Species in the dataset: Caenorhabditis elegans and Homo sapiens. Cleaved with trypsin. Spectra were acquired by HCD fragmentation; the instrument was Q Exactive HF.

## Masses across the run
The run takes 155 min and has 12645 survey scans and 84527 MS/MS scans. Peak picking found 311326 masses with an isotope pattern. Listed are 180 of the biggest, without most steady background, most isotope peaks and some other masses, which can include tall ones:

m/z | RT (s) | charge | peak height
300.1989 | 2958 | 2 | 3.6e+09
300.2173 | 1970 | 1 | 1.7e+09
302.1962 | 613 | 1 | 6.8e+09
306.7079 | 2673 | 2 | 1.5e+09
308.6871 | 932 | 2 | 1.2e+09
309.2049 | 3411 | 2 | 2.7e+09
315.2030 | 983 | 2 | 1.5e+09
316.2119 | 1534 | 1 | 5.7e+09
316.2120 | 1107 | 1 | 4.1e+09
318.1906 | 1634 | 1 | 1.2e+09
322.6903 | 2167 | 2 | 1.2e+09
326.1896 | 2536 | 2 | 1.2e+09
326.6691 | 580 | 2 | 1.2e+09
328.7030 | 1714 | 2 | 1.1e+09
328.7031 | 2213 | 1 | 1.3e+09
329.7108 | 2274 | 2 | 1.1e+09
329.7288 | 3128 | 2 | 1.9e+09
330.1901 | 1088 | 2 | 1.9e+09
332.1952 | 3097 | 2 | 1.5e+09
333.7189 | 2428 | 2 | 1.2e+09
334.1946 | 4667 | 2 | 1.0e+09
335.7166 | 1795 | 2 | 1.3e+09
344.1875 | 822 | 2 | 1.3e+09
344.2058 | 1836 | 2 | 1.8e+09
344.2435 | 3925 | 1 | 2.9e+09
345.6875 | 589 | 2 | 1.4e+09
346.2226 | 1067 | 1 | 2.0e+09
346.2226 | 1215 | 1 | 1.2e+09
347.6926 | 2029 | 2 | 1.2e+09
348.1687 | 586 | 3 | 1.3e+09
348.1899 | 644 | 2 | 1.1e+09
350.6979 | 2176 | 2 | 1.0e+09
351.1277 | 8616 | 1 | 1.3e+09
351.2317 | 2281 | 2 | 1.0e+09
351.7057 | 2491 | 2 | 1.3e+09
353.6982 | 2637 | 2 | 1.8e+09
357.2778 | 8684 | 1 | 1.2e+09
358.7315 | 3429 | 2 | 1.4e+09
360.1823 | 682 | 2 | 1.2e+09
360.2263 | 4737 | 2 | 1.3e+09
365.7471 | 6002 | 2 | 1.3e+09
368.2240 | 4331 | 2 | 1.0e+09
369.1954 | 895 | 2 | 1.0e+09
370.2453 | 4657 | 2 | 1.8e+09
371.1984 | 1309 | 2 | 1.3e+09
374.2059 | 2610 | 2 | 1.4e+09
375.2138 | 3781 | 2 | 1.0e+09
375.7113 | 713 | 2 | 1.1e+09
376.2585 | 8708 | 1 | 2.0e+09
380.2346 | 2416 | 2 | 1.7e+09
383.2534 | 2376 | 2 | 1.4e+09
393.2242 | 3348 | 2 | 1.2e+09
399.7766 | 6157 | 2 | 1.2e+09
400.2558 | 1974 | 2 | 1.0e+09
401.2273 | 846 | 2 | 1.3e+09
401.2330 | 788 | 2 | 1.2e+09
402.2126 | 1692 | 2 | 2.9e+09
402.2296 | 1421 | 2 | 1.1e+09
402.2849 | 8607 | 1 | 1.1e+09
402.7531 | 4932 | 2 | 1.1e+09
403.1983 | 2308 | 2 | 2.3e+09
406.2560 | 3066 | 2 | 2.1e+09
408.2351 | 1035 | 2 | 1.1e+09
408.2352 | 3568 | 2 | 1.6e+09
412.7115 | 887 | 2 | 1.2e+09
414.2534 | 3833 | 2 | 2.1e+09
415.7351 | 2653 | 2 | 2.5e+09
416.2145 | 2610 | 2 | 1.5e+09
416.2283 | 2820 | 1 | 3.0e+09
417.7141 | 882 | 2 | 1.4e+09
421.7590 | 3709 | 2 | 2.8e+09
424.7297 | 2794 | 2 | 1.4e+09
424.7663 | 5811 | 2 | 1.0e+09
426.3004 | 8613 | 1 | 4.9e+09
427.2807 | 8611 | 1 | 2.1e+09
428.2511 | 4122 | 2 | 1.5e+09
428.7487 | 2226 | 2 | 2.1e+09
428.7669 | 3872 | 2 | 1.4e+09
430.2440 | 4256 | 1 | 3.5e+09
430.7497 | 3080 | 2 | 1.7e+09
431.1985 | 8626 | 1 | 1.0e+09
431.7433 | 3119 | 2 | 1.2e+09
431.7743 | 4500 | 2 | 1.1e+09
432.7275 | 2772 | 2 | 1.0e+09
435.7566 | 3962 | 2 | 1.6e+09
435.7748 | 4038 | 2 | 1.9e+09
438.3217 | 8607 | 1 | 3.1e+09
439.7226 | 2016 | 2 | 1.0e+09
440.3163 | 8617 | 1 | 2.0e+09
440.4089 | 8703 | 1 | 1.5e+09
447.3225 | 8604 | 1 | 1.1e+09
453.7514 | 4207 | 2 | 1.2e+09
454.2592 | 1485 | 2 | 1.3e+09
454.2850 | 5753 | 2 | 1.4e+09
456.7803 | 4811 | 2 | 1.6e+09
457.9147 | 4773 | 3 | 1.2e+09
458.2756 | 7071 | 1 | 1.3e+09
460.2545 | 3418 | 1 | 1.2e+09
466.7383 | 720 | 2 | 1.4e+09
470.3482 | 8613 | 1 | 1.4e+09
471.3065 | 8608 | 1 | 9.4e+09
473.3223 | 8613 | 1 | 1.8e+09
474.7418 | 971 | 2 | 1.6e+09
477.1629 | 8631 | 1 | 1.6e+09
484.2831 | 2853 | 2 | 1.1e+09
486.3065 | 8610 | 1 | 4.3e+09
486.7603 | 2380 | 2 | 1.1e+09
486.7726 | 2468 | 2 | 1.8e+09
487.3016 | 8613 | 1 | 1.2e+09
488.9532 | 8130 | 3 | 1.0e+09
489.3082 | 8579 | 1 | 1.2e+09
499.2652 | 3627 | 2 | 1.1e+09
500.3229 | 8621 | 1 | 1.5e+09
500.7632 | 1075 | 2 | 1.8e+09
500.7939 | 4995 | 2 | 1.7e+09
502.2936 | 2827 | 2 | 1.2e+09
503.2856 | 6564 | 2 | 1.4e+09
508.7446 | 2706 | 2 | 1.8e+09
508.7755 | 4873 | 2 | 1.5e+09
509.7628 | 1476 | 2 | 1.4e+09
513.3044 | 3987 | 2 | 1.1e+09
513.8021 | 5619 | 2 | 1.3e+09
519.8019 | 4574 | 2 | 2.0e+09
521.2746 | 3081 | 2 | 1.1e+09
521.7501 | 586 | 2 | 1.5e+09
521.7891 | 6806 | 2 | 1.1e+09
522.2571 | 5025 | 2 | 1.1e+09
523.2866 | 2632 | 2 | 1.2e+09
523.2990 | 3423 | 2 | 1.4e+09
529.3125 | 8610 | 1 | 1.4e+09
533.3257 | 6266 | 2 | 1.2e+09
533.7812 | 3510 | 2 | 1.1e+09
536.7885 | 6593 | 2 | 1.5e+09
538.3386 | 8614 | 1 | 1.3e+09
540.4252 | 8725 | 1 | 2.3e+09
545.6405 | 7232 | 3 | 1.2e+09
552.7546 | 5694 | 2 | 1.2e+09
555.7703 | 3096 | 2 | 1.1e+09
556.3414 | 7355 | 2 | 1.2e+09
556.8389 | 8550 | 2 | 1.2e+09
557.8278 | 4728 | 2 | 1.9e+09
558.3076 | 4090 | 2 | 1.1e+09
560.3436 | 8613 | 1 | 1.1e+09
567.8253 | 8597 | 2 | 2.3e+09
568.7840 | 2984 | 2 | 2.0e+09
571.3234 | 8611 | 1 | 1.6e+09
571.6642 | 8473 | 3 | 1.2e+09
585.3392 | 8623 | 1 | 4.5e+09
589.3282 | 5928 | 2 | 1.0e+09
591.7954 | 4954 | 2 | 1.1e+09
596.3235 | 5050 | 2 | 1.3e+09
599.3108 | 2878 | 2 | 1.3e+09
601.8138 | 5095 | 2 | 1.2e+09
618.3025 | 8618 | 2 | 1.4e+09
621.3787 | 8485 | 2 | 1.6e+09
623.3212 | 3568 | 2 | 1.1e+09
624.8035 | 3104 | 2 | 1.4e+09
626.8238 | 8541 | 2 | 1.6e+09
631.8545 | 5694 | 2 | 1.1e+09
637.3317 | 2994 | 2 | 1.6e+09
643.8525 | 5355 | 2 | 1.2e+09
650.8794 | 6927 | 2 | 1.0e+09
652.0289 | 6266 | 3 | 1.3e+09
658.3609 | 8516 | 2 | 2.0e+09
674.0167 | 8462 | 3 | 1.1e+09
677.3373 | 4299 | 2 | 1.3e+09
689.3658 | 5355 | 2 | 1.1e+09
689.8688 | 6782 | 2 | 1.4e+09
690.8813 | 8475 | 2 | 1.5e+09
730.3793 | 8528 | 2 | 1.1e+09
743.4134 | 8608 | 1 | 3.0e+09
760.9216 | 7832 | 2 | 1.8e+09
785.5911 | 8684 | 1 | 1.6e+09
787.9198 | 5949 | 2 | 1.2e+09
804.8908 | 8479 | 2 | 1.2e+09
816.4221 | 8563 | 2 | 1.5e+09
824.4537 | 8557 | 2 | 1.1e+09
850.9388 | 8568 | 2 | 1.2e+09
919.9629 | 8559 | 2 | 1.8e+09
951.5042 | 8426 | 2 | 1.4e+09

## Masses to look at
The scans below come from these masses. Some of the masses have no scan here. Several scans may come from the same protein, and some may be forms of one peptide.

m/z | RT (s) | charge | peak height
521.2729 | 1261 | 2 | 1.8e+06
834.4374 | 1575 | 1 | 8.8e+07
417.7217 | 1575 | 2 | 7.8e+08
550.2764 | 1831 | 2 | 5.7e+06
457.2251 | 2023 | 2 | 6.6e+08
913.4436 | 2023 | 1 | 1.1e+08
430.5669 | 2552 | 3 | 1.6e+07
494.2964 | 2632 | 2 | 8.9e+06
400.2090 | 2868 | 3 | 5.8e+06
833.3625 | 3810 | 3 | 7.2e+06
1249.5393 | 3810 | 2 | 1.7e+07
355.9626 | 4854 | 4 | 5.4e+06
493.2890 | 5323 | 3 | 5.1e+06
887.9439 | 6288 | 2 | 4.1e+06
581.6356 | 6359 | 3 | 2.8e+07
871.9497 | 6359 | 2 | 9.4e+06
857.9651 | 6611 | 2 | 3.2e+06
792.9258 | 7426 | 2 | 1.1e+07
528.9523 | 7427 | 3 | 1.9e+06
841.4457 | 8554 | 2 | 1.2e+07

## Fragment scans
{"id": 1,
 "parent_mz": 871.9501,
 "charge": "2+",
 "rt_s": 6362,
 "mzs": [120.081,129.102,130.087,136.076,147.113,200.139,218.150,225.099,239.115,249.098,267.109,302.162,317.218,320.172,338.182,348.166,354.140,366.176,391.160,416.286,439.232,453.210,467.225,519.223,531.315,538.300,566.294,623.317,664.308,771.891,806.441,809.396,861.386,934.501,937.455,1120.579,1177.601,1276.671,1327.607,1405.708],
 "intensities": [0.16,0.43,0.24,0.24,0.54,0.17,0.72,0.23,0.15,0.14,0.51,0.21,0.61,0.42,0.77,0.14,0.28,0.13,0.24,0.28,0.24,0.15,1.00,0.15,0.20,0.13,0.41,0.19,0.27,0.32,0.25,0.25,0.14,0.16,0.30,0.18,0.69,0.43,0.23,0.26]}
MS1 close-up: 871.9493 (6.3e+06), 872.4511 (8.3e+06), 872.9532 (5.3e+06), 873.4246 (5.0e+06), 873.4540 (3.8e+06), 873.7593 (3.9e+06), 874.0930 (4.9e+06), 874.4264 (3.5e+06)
Ranking:
1) LSHEVGWQFQDVVAK (very strong)
Protein: Large ribosomal subunit protein uL13 (rpl-13A, Q27389)
Annotated peaks: {"147.113": "y1 +K", "218.150": "y2 +A", "317.218": "y3 +V", "416.286": "y4 +V", "531.315": "y5 +D", "806.441": "y7 +FQ", "934.501": "y8 +Q", "1120.579": "y9 +W", "1177.601": "y10 +G", "1276.671": "y11 +V", "1405.708": "y12 +E", "771.891": "y13++ +H", "338.182": "b3 +LSH", "467.225": "b4 +E", "566.294": "b5 +V", "623.317": "b6 +G", "809.396": "b7 +W", "937.455": "b8 +Q", "1327.607": "b11 +FQD", "664.308": "b11++", "129.102": "y1-H2O", "130.087": "y1-NH3", "200.139": "y2-H2O", "320.172": "b3-H2O", "439.232": "a4", "538.300": "a5", "225.099": "int SH", "239.115": "int HE-CO", "249.098": "int HE-H2O", "267.109": "int HE", "348.166": "int HEV-H2O", "354.140": "int SHE", "366.176": "int HEV", "391.160": "int FQD", "453.210": "int SHEV", "519.223": "int QFQD", "120.081": "imm(F)"}

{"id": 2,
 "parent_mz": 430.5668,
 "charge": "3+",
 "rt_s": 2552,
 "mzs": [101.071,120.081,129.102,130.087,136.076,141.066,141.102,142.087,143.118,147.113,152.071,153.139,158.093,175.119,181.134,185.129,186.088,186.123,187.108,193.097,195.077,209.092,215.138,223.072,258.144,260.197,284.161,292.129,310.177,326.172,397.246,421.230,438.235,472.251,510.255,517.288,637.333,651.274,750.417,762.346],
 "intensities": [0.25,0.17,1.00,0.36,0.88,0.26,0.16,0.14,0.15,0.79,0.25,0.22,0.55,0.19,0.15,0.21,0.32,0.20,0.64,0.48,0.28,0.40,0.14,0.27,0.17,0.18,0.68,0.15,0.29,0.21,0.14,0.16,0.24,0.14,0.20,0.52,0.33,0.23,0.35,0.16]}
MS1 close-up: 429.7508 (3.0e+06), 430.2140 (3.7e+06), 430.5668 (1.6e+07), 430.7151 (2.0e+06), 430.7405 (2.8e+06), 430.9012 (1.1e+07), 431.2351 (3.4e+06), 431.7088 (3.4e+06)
Ranking:
1) NAAPK(cm)IAQYQK (moderate)
Protein: Large ribosomal subunit protein uL13 (rpl-13A, Q27389), if the peptide is right
Annotated peaks: {"147.113": "y1 +K", "438.235": "y3 +YQ", "637.333": "y5 +AQ", "750.417": "y6 +I", "517.288": "y8++ +PK(cm)", "186.088": "b2 +NA", "129.102": "y1-H2O", "130.087": "y1-NH3", "258.144": "y2-NH3", "158.093": "a2", "397.246": "int PK(cm)I", "101.071": "imm(Q)", "136.076": "imm(Y)"}

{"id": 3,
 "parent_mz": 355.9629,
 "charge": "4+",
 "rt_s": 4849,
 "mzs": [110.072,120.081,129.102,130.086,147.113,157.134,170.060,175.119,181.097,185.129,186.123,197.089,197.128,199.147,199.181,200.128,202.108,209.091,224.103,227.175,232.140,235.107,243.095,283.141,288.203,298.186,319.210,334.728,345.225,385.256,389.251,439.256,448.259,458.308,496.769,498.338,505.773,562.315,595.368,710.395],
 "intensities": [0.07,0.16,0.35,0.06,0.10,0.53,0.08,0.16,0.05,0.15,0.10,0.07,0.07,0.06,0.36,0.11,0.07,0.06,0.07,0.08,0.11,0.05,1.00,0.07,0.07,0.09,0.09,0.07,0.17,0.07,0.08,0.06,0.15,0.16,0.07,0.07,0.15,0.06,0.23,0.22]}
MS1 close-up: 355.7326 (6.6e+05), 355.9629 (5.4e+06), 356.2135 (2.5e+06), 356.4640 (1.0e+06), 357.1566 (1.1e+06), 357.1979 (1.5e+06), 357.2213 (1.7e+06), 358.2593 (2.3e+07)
Ranking:
1) AIIIDGKN(deam)HLLGR (very strong)
Protein: Large ribosomal subunit protein uL13 (rpl-13A, Q27389)
Annotated peaks: {"175.119": "y1 +R", "232.140": "y2 +G", "345.225": "y3 +L", "458.308": "y4 +L", "595.368": "y5 +H", "298.186": "y5++", "710.395": "y6 +N(deam)", "448.259": "y8++ +GK", "505.773": "y9++ +D", "562.315": "y10++ +I", "185.129": "b2 +AI", "496.769": "y9-H2O++", "157.134": "a2", "186.123": "int GK", "199.181": "int II-CO", "227.175": "int II", "110.072": "imm(H)"}

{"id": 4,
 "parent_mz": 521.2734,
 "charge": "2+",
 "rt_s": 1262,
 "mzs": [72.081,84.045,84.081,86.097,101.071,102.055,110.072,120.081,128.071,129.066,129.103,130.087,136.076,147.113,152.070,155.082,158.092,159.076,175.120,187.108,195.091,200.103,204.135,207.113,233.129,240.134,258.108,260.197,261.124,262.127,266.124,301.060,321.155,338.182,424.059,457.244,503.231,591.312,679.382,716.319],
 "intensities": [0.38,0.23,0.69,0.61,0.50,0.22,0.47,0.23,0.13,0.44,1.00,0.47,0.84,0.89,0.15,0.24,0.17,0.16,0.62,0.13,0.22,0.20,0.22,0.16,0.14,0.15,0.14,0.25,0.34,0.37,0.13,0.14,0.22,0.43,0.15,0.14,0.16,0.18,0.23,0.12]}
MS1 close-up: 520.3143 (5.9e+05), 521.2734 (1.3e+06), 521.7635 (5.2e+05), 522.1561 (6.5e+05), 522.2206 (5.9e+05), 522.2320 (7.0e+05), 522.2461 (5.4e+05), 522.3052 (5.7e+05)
Ranking:
1) GAAYFEQKK (strong)
Protein: Large ribosomal subunit protein uL13 (rpl-13A, Q27389)
Annotated peaks: {"147.113": "y1 +K", "679.382": "y5", "457.244": "y7++ +AY", "129.066": "b2 +GA", "200.103": "b3 +A", "129.103": "y1-H2O", "130.087": "y1-NH3", "101.071": "a2", "84.045": "imm(E-H2O)", "84.081": "imm(K-NH3)", "102.055": "imm(E)", "120.081": "imm(F)", "136.076": "imm(Y)"}

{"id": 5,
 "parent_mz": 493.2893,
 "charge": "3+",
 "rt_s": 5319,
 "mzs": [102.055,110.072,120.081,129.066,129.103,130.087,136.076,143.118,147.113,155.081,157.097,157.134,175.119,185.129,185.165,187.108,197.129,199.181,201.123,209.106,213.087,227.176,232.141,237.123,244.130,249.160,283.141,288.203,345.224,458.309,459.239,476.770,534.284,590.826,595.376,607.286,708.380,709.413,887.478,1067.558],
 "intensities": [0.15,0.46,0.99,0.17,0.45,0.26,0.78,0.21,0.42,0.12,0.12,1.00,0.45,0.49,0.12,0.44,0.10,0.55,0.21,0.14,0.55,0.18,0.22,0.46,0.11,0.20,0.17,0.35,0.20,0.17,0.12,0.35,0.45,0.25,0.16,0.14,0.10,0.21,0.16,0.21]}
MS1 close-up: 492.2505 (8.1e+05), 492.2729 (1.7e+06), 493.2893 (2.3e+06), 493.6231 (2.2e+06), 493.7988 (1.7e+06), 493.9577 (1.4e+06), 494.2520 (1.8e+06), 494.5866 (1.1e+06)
Against scan 3, this peptide measures about 57.02 Da heavier. Shared peaks include scan 3's b2, y1, y2, y3 and y4. Shifted by that mass, divided by the ion's charge: scan 3's y8++ to 476.770, y9++ to 534.284, y10++ to 590.826.
Ranking:
1) AIIIDGK(cm)NHLLGR (moderate)
Protein: Large ribosomal subunit protein uL13 (rpl-13A, Q27389), if the peptide is right
Annotated peaks: {"175.119": "y1 +R", "232.141": "y2 +G", "345.224": "y3 +L", "458.309": "y4 +L", "709.413": "y6 +NH", "476.770": "y8++ +GK(cm)", "1067.558": "y9 +D", "534.284": "y9++", "590.826": "y10++ +I", "185.129": "b2 +AI", "157.134": "a2", "110.072": "imm(H)"}

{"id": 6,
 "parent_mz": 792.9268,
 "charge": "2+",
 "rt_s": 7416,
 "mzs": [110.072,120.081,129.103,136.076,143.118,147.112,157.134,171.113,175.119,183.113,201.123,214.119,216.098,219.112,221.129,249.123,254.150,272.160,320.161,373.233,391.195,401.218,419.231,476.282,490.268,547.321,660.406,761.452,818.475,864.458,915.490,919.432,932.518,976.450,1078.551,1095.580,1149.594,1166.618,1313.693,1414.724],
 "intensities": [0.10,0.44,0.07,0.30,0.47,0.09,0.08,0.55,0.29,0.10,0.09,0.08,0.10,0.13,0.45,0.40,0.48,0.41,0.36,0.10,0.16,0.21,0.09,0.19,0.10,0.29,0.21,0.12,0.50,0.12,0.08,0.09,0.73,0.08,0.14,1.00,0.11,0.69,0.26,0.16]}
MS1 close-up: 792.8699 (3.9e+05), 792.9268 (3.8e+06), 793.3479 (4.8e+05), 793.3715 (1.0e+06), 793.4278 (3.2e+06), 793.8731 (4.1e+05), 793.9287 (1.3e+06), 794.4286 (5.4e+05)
Ranking:
1) AVTFAYNGTIASTLR (very strong)
Protein: Cytochrome b-c1 complex subunit 7 (CELE_T02H6.11, Q9N5E4)
Annotated peaks: {"175.119": "y1 +R", "476.282": "y4 +STL", "547.321": "y5 +A", "660.406": "y6 +I", "761.452": "y7 +T", "818.475": "y8 +G", "932.518": "y9 +N", "1095.580": "y10 +Y", "1166.618": "y11 +A", "1313.693": "y12 +F", "1414.724": "y13 +T", "171.113": "b2 +AV", "272.160": "b3 +T", "419.231": "b4 +F", "490.268": "b5 +A", "915.490": "y9-NH3", "1078.551": "y10-NH3", "1149.594": "y11-NH3", "254.150": "b3-H2O", "401.218": "b4-H2O", "143.118": "a2", "183.113": "int VT-H2O", "201.123": "int VT", "219.112": "int FA", "221.129": "int TF-CO", "249.123": "int TF", "320.161": "int TFA", "120.081": "imm(F)", "136.076": "imm(Y)"}

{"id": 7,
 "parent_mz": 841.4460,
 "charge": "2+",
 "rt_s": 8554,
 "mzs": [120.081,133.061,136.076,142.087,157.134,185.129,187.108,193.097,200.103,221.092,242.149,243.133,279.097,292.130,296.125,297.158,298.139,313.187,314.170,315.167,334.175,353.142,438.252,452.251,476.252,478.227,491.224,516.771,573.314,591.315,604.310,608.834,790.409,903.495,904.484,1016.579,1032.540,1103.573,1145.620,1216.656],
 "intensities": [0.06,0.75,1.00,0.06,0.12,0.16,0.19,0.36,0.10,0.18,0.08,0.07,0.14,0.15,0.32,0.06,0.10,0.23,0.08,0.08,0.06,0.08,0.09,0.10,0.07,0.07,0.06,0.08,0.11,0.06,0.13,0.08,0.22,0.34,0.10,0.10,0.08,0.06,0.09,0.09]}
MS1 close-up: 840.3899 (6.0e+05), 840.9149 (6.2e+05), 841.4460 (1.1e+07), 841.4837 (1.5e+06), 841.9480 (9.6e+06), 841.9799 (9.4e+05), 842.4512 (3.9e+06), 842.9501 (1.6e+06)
Ranking:
1) IAQYQK(cm)IIEALGYN (moderate)
Protein: Large ribosomal subunit protein uL13 (rpl-13A, Q27389), if the peptide is right
Annotated peaks: {"133.061": "y1 +N", "296.125": "y2 +Y", "353.142": "y3 +G", "185.129": "b2 +IA", "313.187": "b3 +Q", "476.252": "b4 +Y", "604.310": "b5 +Q", "790.409": "b6 +K(cm)", "903.495": "b7 +I", "452.251": "b7++", "1016.579": "b8 +I", "1145.620": "b9 +E", "573.314": "b9++", "1216.656": "b10 +A", "608.834": "b10++", "279.097": "y2-NH3", "157.134": "a2", "193.097": "int GY-CO", "200.103": "int AQ", "221.092": "int GY", "242.149": "int ALG", "243.133": "int IE", "292.130": "int QY", "314.170": "int IEA", "315.167": "int QK(cm)", "334.175": "int LGY", "478.227": "int YQK(cm)", "491.224": "int AQYQ", "591.315": "int YQK(cm)I", "136.076": "imm(Y)"}

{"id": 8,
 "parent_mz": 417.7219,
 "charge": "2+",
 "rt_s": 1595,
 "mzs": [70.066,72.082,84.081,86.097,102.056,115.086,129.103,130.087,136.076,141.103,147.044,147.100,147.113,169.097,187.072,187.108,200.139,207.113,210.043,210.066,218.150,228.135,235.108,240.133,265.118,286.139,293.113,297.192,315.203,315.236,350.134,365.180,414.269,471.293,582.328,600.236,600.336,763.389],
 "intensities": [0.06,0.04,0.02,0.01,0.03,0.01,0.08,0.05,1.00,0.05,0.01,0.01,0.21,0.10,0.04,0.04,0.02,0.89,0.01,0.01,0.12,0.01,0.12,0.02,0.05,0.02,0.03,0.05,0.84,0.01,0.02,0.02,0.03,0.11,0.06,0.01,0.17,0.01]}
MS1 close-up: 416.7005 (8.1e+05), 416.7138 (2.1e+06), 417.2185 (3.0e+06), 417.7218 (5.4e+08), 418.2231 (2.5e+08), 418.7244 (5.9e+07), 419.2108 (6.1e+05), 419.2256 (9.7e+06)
Ranking:
1) AYEGVPAK (very strong)
Protein: Large ribosomal subunit protein uL13 (rpl-13A, Q27389)
Annotated peaks: {"147.113": "y1 +K", "218.150": "y2 +A", "315.203": "y3 +P", "414.269": "y4 +V", "471.293": "y5 +G", "600.336": "y6 +E", "235.108": "b2 +AY", "129.103": "y1-H2O", "130.087": "y1-NH3", "200.139": "y2-H2O", "297.192": "y3-H2O", "582.328": "y6-H2O", "207.113": "a2", "141.103": "int PA-CO", "169.097": "int PA", "187.072": "int EG", "265.118": "int YE-CO", "286.139": "int EGV", "293.113": "int YE", "350.134": "int YEG", "70.066": "imm(P)", "72.082": "imm(V)", "84.081": "imm(K-NH3)", "102.056": "imm(E)", "136.076": "imm(Y)"}

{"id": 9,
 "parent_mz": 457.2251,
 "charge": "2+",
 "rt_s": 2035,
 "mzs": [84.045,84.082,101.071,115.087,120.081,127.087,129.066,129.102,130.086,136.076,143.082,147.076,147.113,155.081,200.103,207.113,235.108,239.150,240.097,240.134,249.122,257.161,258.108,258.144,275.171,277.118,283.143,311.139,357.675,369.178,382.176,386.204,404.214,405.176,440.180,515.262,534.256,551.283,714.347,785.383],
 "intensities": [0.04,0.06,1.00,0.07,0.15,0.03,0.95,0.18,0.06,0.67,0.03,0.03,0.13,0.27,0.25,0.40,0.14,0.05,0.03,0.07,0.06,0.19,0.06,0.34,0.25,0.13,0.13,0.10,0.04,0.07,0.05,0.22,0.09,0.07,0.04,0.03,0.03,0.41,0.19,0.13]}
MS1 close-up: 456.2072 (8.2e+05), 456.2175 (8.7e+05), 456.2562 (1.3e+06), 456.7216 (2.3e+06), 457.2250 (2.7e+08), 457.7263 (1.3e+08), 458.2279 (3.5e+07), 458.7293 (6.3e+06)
Compared with scan 4, the neutral mass is about 128.10 Da lighter. Recurring here: scan 4's b2, b3 and y1. Moved by the same mass: that scan's y5 to 551.283 (y4 here).
Ranking:
1) GAAYFEQK (very strong)
Protein: Large ribosomal subunit protein uL13 (rpl-13A, Q27389)
Annotated peaks: {"147.113": "y1 +K", "275.171": "y2 +Q", "404.214": "y3 +E", "551.283": "y4 +F", "714.347": "y5 +Y", "357.675": "y5++", "785.383": "y6 +A", "129.066": "b2 +GA", "200.103": "b3 +A", "129.102": "y1-H2O", "130.086": "y1-NH3", "257.161": "y2-H2O", "258.144": "y2-NH3", "386.204": "y3-H2O", "534.256": "y4-NH3", "101.071": "a2", "115.087": "int AA-CO", "143.082": "int AA", "207.113": "int AY-CO", "235.108": "int AY", "240.097": "int EQ-H2O", "249.122": "int FE-CO", "258.108": "int EQ", "277.118": "int FE", "283.143": "int YF-CO", "311.139": "int YF", "382.176": "int AYF", "405.176": "int FEQ", "440.180": "int YFE", "84.045": "imm(E-H2O)", "84.082": "imm(K-NH3)", "120.081": "imm(F)", "136.076": "imm(Y)"}

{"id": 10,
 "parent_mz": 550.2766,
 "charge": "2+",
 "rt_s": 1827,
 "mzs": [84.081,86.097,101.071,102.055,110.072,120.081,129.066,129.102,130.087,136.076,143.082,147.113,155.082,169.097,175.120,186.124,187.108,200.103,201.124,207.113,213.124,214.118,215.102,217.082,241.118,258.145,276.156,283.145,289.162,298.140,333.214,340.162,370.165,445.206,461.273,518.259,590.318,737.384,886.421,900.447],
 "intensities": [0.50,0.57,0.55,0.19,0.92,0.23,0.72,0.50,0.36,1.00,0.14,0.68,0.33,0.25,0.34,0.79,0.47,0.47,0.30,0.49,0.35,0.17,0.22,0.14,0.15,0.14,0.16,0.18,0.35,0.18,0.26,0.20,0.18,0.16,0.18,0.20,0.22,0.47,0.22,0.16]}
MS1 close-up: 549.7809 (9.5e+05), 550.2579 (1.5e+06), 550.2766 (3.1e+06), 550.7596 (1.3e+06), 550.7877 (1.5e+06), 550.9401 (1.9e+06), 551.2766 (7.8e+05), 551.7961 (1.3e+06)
Compared with scan 4, the neutral mass is about 58.01 Da heavier. The peaks in common include scan 4's b2, b3 and y1. Moved by the same mass: scan 4's y5 to 737.384.
Ranking:
1) GAAYFEQK(cm)K (moderate)
Protein: Large ribosomal subunit protein uL13 (rpl-13A, Q27389), if the peptide is right
Annotated peaks: {"147.113": "y1 +K", "333.214": "y2 +K(cm)", "461.273": "y3 +Q", "590.318": "y4 +E", "737.384": "y5 +F", "900.447": "y6 +Y", "129.066": "b2 +GA", "200.103": "b3 +A", "129.102": "y1-H2O", "130.087": "y1-NH3", "101.071": "a2", "84.081": "imm(K-NH3)", "102.055": "imm(E)", "120.081": "imm(F)", "136.076": "imm(Y)"}

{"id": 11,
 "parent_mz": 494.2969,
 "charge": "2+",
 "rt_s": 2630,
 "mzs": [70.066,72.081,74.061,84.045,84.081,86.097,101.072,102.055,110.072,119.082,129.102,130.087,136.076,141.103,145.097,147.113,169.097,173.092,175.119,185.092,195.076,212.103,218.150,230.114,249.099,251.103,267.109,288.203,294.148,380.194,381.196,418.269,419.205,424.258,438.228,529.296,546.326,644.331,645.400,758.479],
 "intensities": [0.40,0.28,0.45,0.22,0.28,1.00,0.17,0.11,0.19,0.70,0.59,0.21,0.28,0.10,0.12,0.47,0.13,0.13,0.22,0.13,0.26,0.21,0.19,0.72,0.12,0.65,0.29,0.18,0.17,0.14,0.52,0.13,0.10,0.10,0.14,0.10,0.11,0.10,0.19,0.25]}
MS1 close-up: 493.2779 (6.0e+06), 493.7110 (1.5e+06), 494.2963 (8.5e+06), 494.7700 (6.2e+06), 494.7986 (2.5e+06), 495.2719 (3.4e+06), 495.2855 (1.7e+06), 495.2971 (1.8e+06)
Ranking:
1) TQLVQTVAK (very strong)
Protein: Endonuclease/exonuclease/phosphatase family protein (C01B10.3, Q17543)
Annotated peaks: {"147.113": "y1 +K", "218.150": "y2 +A", "418.269": "y4 +TV", "546.326": "y5 +Q", "645.400": "y6 +V", "758.479": "y7 +L", "230.114": "b2 +TQ", "129.102": "y1-H2O", "130.087": "y1-NH3", "529.296": "y5-NH3", "212.103": "b2-H2O", "424.258": "b4-H2O", "74.061": "a1", "72.081": "imm(V)", "84.045": "imm(Q-NH3)", "84.081": "imm(K-NH3)", "86.097": "imm(L/I)", "101.072": "imm(Q)"}

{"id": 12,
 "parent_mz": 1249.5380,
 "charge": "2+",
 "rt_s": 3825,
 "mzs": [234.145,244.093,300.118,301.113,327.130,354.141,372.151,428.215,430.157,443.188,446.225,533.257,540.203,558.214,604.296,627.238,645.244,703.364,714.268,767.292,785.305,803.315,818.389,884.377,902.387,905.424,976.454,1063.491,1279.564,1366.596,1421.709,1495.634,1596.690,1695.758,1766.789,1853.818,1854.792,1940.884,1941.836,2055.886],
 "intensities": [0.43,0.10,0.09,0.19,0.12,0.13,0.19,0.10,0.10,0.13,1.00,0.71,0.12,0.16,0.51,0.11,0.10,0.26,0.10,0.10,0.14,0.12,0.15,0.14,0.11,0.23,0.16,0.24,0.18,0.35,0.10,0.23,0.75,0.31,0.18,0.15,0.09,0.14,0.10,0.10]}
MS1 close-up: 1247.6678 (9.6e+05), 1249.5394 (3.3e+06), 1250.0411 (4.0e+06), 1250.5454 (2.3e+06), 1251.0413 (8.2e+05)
Ranking:
1) GAGDAADSSAVTESSESASDVASPDSK (very strong)
Protein: CSD domain-containing protein (cey-2, P91306)
Annotated peaks: {"234.145": "y2 +SK", "446.225": "y4 +PD", "533.257": "y5 +S", "604.296": "y6 +A", "703.364": "y7 +V", "818.389": "y8 +D", "905.424": "y9 +S", "976.454": "y10 +A", "1063.491": "y11 +S", "1279.564": "y13 +SE", "1366.596": "y14 +S", "1495.634": "y15 +E", "1596.690": "y16 +T", "1695.758": "y17 +V", "1766.789": "y18 +A", "1853.818": "y19 +S", "2055.886": "y21 +DS", "301.113": "b4", "372.151": "b5 +A", "443.188": "b6 +A", "558.214": "b7 +D", "645.244": "b8 +S", "803.315": "b10 +SA", "902.387": "b11 +V", "428.215": "y4-H2O", "354.141": "b5-H2O", "540.203": "b7-H2O", "627.238": "b8-H2O", "714.268": "b9-H2O", "785.305": "b10-H2O", "884.377": "b11-H2O", "244.093": "int AGD", "300.118": "int SPD"}

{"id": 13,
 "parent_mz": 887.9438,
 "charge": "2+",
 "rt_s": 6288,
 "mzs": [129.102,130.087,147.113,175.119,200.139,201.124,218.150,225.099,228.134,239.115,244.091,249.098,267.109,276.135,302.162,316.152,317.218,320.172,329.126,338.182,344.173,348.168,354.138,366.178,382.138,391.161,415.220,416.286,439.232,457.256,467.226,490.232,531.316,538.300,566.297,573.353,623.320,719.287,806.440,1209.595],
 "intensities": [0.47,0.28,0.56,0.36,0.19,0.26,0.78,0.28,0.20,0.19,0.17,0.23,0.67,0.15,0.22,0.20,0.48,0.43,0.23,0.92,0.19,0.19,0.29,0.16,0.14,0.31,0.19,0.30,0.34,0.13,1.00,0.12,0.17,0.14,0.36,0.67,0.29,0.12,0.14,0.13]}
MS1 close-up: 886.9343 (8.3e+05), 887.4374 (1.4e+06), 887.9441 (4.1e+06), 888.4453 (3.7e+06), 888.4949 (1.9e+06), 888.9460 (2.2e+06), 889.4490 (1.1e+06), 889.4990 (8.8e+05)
Against scan 1, this peptide measures about 31.99 Da heavier. The peaks in common include that scan's b5, b6, y1, y2, y3, y4, y5 and y7. Moved by the same mass: that scan's y10 to 1209.595.
Ranking:
1) LSHEVGW(diox)QFQDVVAK (strong)
Protein: Large ribosomal subunit protein uL13 (rpl-13A, Q27389)
Annotated peaks: {"147.113": "y1 +K", "218.150": "y2 +A", "317.218": "y3 +V", "416.286": "y4 +V", "531.316": "y5 +D", "806.440": "y7 +FQ", "1209.595": "y10 +GW(diox)Q", "201.124": "b2 +LS", "338.182": "b3 +H", "467.226": "b4 +E", "566.297": "b5 +V", "623.320": "b6 +G", "129.102": "y1-H2O", "130.087": "y1-NH3", "200.139": "y2-H2O", "320.172": "b3-H2O", "439.232": "a4", "538.300": "a5", "225.099": "int SH", "239.115": "int HE-CO", "244.091": "int QD", "249.098": "int HE-H2O", "267.109": "int HE", "276.135": "int QF", "348.168": "int HEV-H2O", "366.178": "int HEV", "391.161": "int FQD", "490.232": "int FQDV"}

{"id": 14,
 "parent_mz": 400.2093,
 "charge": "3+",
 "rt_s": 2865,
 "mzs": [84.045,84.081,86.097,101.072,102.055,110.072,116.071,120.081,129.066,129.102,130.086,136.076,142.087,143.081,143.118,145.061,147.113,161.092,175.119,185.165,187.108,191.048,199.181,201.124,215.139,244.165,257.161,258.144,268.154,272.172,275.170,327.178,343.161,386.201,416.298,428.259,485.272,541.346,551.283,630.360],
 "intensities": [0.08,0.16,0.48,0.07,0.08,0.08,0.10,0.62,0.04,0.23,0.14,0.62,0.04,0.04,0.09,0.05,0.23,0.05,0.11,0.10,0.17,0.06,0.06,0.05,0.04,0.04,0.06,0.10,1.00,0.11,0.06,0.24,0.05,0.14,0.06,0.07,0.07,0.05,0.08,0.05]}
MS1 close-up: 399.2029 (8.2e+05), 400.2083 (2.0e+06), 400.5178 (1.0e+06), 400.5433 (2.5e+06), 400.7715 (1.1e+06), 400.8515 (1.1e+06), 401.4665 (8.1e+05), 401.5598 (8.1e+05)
Ranking:
1) VK(cm)GAAYFEQK (very weak)
Protein: Large ribosomal subunit protein uL13 (rpl-13A, Q27389), if the peptide is right
Annotated peaks: {"147.113": "y1 +K", "275.170": "y2 +Q", "551.283": "y4 +FE", "485.272": "b5", "129.102": "y1-H2O", "130.086": "y1-NH3", "257.161": "y2-H2O", "258.144": "y2-NH3", "386.201": "y3-H2O", "84.045": "imm(E-H2O)", "84.081": "imm(K-NH3)", "101.072": "imm(Q)", "102.055": "imm(E)", "120.081": "imm(F)", "136.076": "imm(Y)"}

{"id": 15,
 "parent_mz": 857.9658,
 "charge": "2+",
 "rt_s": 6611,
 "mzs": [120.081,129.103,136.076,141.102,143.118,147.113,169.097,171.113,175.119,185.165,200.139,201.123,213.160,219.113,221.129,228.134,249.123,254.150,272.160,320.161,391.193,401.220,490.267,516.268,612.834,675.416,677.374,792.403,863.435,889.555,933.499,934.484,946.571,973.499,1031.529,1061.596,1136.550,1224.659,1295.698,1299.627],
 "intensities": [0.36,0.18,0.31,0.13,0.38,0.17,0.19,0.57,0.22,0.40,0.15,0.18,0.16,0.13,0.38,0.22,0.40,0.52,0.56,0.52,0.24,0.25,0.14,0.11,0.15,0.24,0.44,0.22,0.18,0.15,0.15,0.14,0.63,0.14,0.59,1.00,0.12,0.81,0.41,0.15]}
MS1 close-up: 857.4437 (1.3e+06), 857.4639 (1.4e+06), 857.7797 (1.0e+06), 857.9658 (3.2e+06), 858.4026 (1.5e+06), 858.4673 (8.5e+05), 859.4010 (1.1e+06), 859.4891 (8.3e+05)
Ranking:
1) AVTFAYN(deam)GTIASTLRK isolated at M+1 (strong)
Protein: Cytochrome b-c1 complex subunit 7 (CELE_T02H6.11, Q9N5E4)
Annotated peaks: {"147.113": "y1 +K", "675.416": "y6", "889.555": "y8 +TI", "946.571": "y9 +G", "1061.596": "y10 +N(deam)", "1224.659": "y11 +Y", "612.834": "y11++", "1295.698": "y12 +A", "171.113": "b2 +AV", "272.160": "b3 +T", "490.267": "b5 +FA", "129.103": "y1-H2O", "254.150": "b3-H2O", "401.220": "b4-H2O", "143.118": "a2", "201.123": "int VT", "219.113": "int FA", "221.129": "int TF-CO", "249.123": "int TF", "320.161": "int TFA", "120.081": "imm(F)", "136.076": "imm(Y)"}

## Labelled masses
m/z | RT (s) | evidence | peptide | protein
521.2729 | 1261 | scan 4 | GAAYFEQKK | rpl-13A
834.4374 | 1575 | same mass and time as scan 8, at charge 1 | AYEGVPAK | rpl-13A
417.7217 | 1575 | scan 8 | AYEGVPAK | rpl-13A
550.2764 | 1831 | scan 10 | GAAYFEQK(cm)K (uncertain) | rpl-13A, if the peptide is right
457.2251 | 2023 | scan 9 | GAAYFEQK | rpl-13A
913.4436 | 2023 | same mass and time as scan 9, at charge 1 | GAAYFEQK | rpl-13A
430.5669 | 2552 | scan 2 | NAAPK(cm)IAQYQK (uncertain) | rpl-13A, if the peptide is right
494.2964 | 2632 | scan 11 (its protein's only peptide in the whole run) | TQLVQTVAK | C01B10.3 (rests on one peptide)
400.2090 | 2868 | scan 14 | VK(cm)GAAYFEQK (only a guess) | rpl-13A, if the peptide is right
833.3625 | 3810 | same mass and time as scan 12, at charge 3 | GAGDAADSSAVTESSESASDVASPDSK | cey-2
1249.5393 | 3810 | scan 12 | GAGDAADSSAVTESSESASDVASPDSK | cey-2
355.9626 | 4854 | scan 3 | AIIIDGKN(deam)HLLGR | rpl-13A
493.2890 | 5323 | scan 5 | AIIIDGK(cm)NHLLGR (uncertain) | rpl-13A, if the peptide is right
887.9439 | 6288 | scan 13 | LSHEVGW(diox)QFQDVVAK | rpl-13A
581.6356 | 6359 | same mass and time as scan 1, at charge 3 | LSHEVGWQFQDVVAK | rpl-13A
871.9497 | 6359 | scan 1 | LSHEVGWQFQDVVAK | rpl-13A
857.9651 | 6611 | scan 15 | AVTFAYN(deam)GTIASTLRK isolated at M+1 | Cytochrome b-c1 complex subunit 7 (Q9N5E4)
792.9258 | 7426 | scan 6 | AVTFAYNGTIASTLR | Cytochrome b-c1 complex subunit 7 (Q9N5E4)
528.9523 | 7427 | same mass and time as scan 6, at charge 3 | AVTFAYNGTIASTLR | Cytochrome b-c1 complex subunit 7 (Q9N5E4)
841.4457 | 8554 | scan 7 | IAQYQK(cm)IIEALGYN (uncertain) | rpl-13A, if the peptide is right

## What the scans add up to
- Scans 1, 3, 4, 8, 9 and 13: 5 peptides of Large ribosomal subunit protein uL13 (rpl-13A, Q27389). These scans cover residues 7-19, 105-112, 141-155 and 164-172 of its 202 residues. Scans 2, 5, 7, 10 and 14 may belong here too.
- Scans 6 and 15: 2 peptides of Cytochrome b-c1 complex subunit 7 (CELE_T02H6.11, Q9N5E4). These scans cover residues 9-24 of its 130 residues.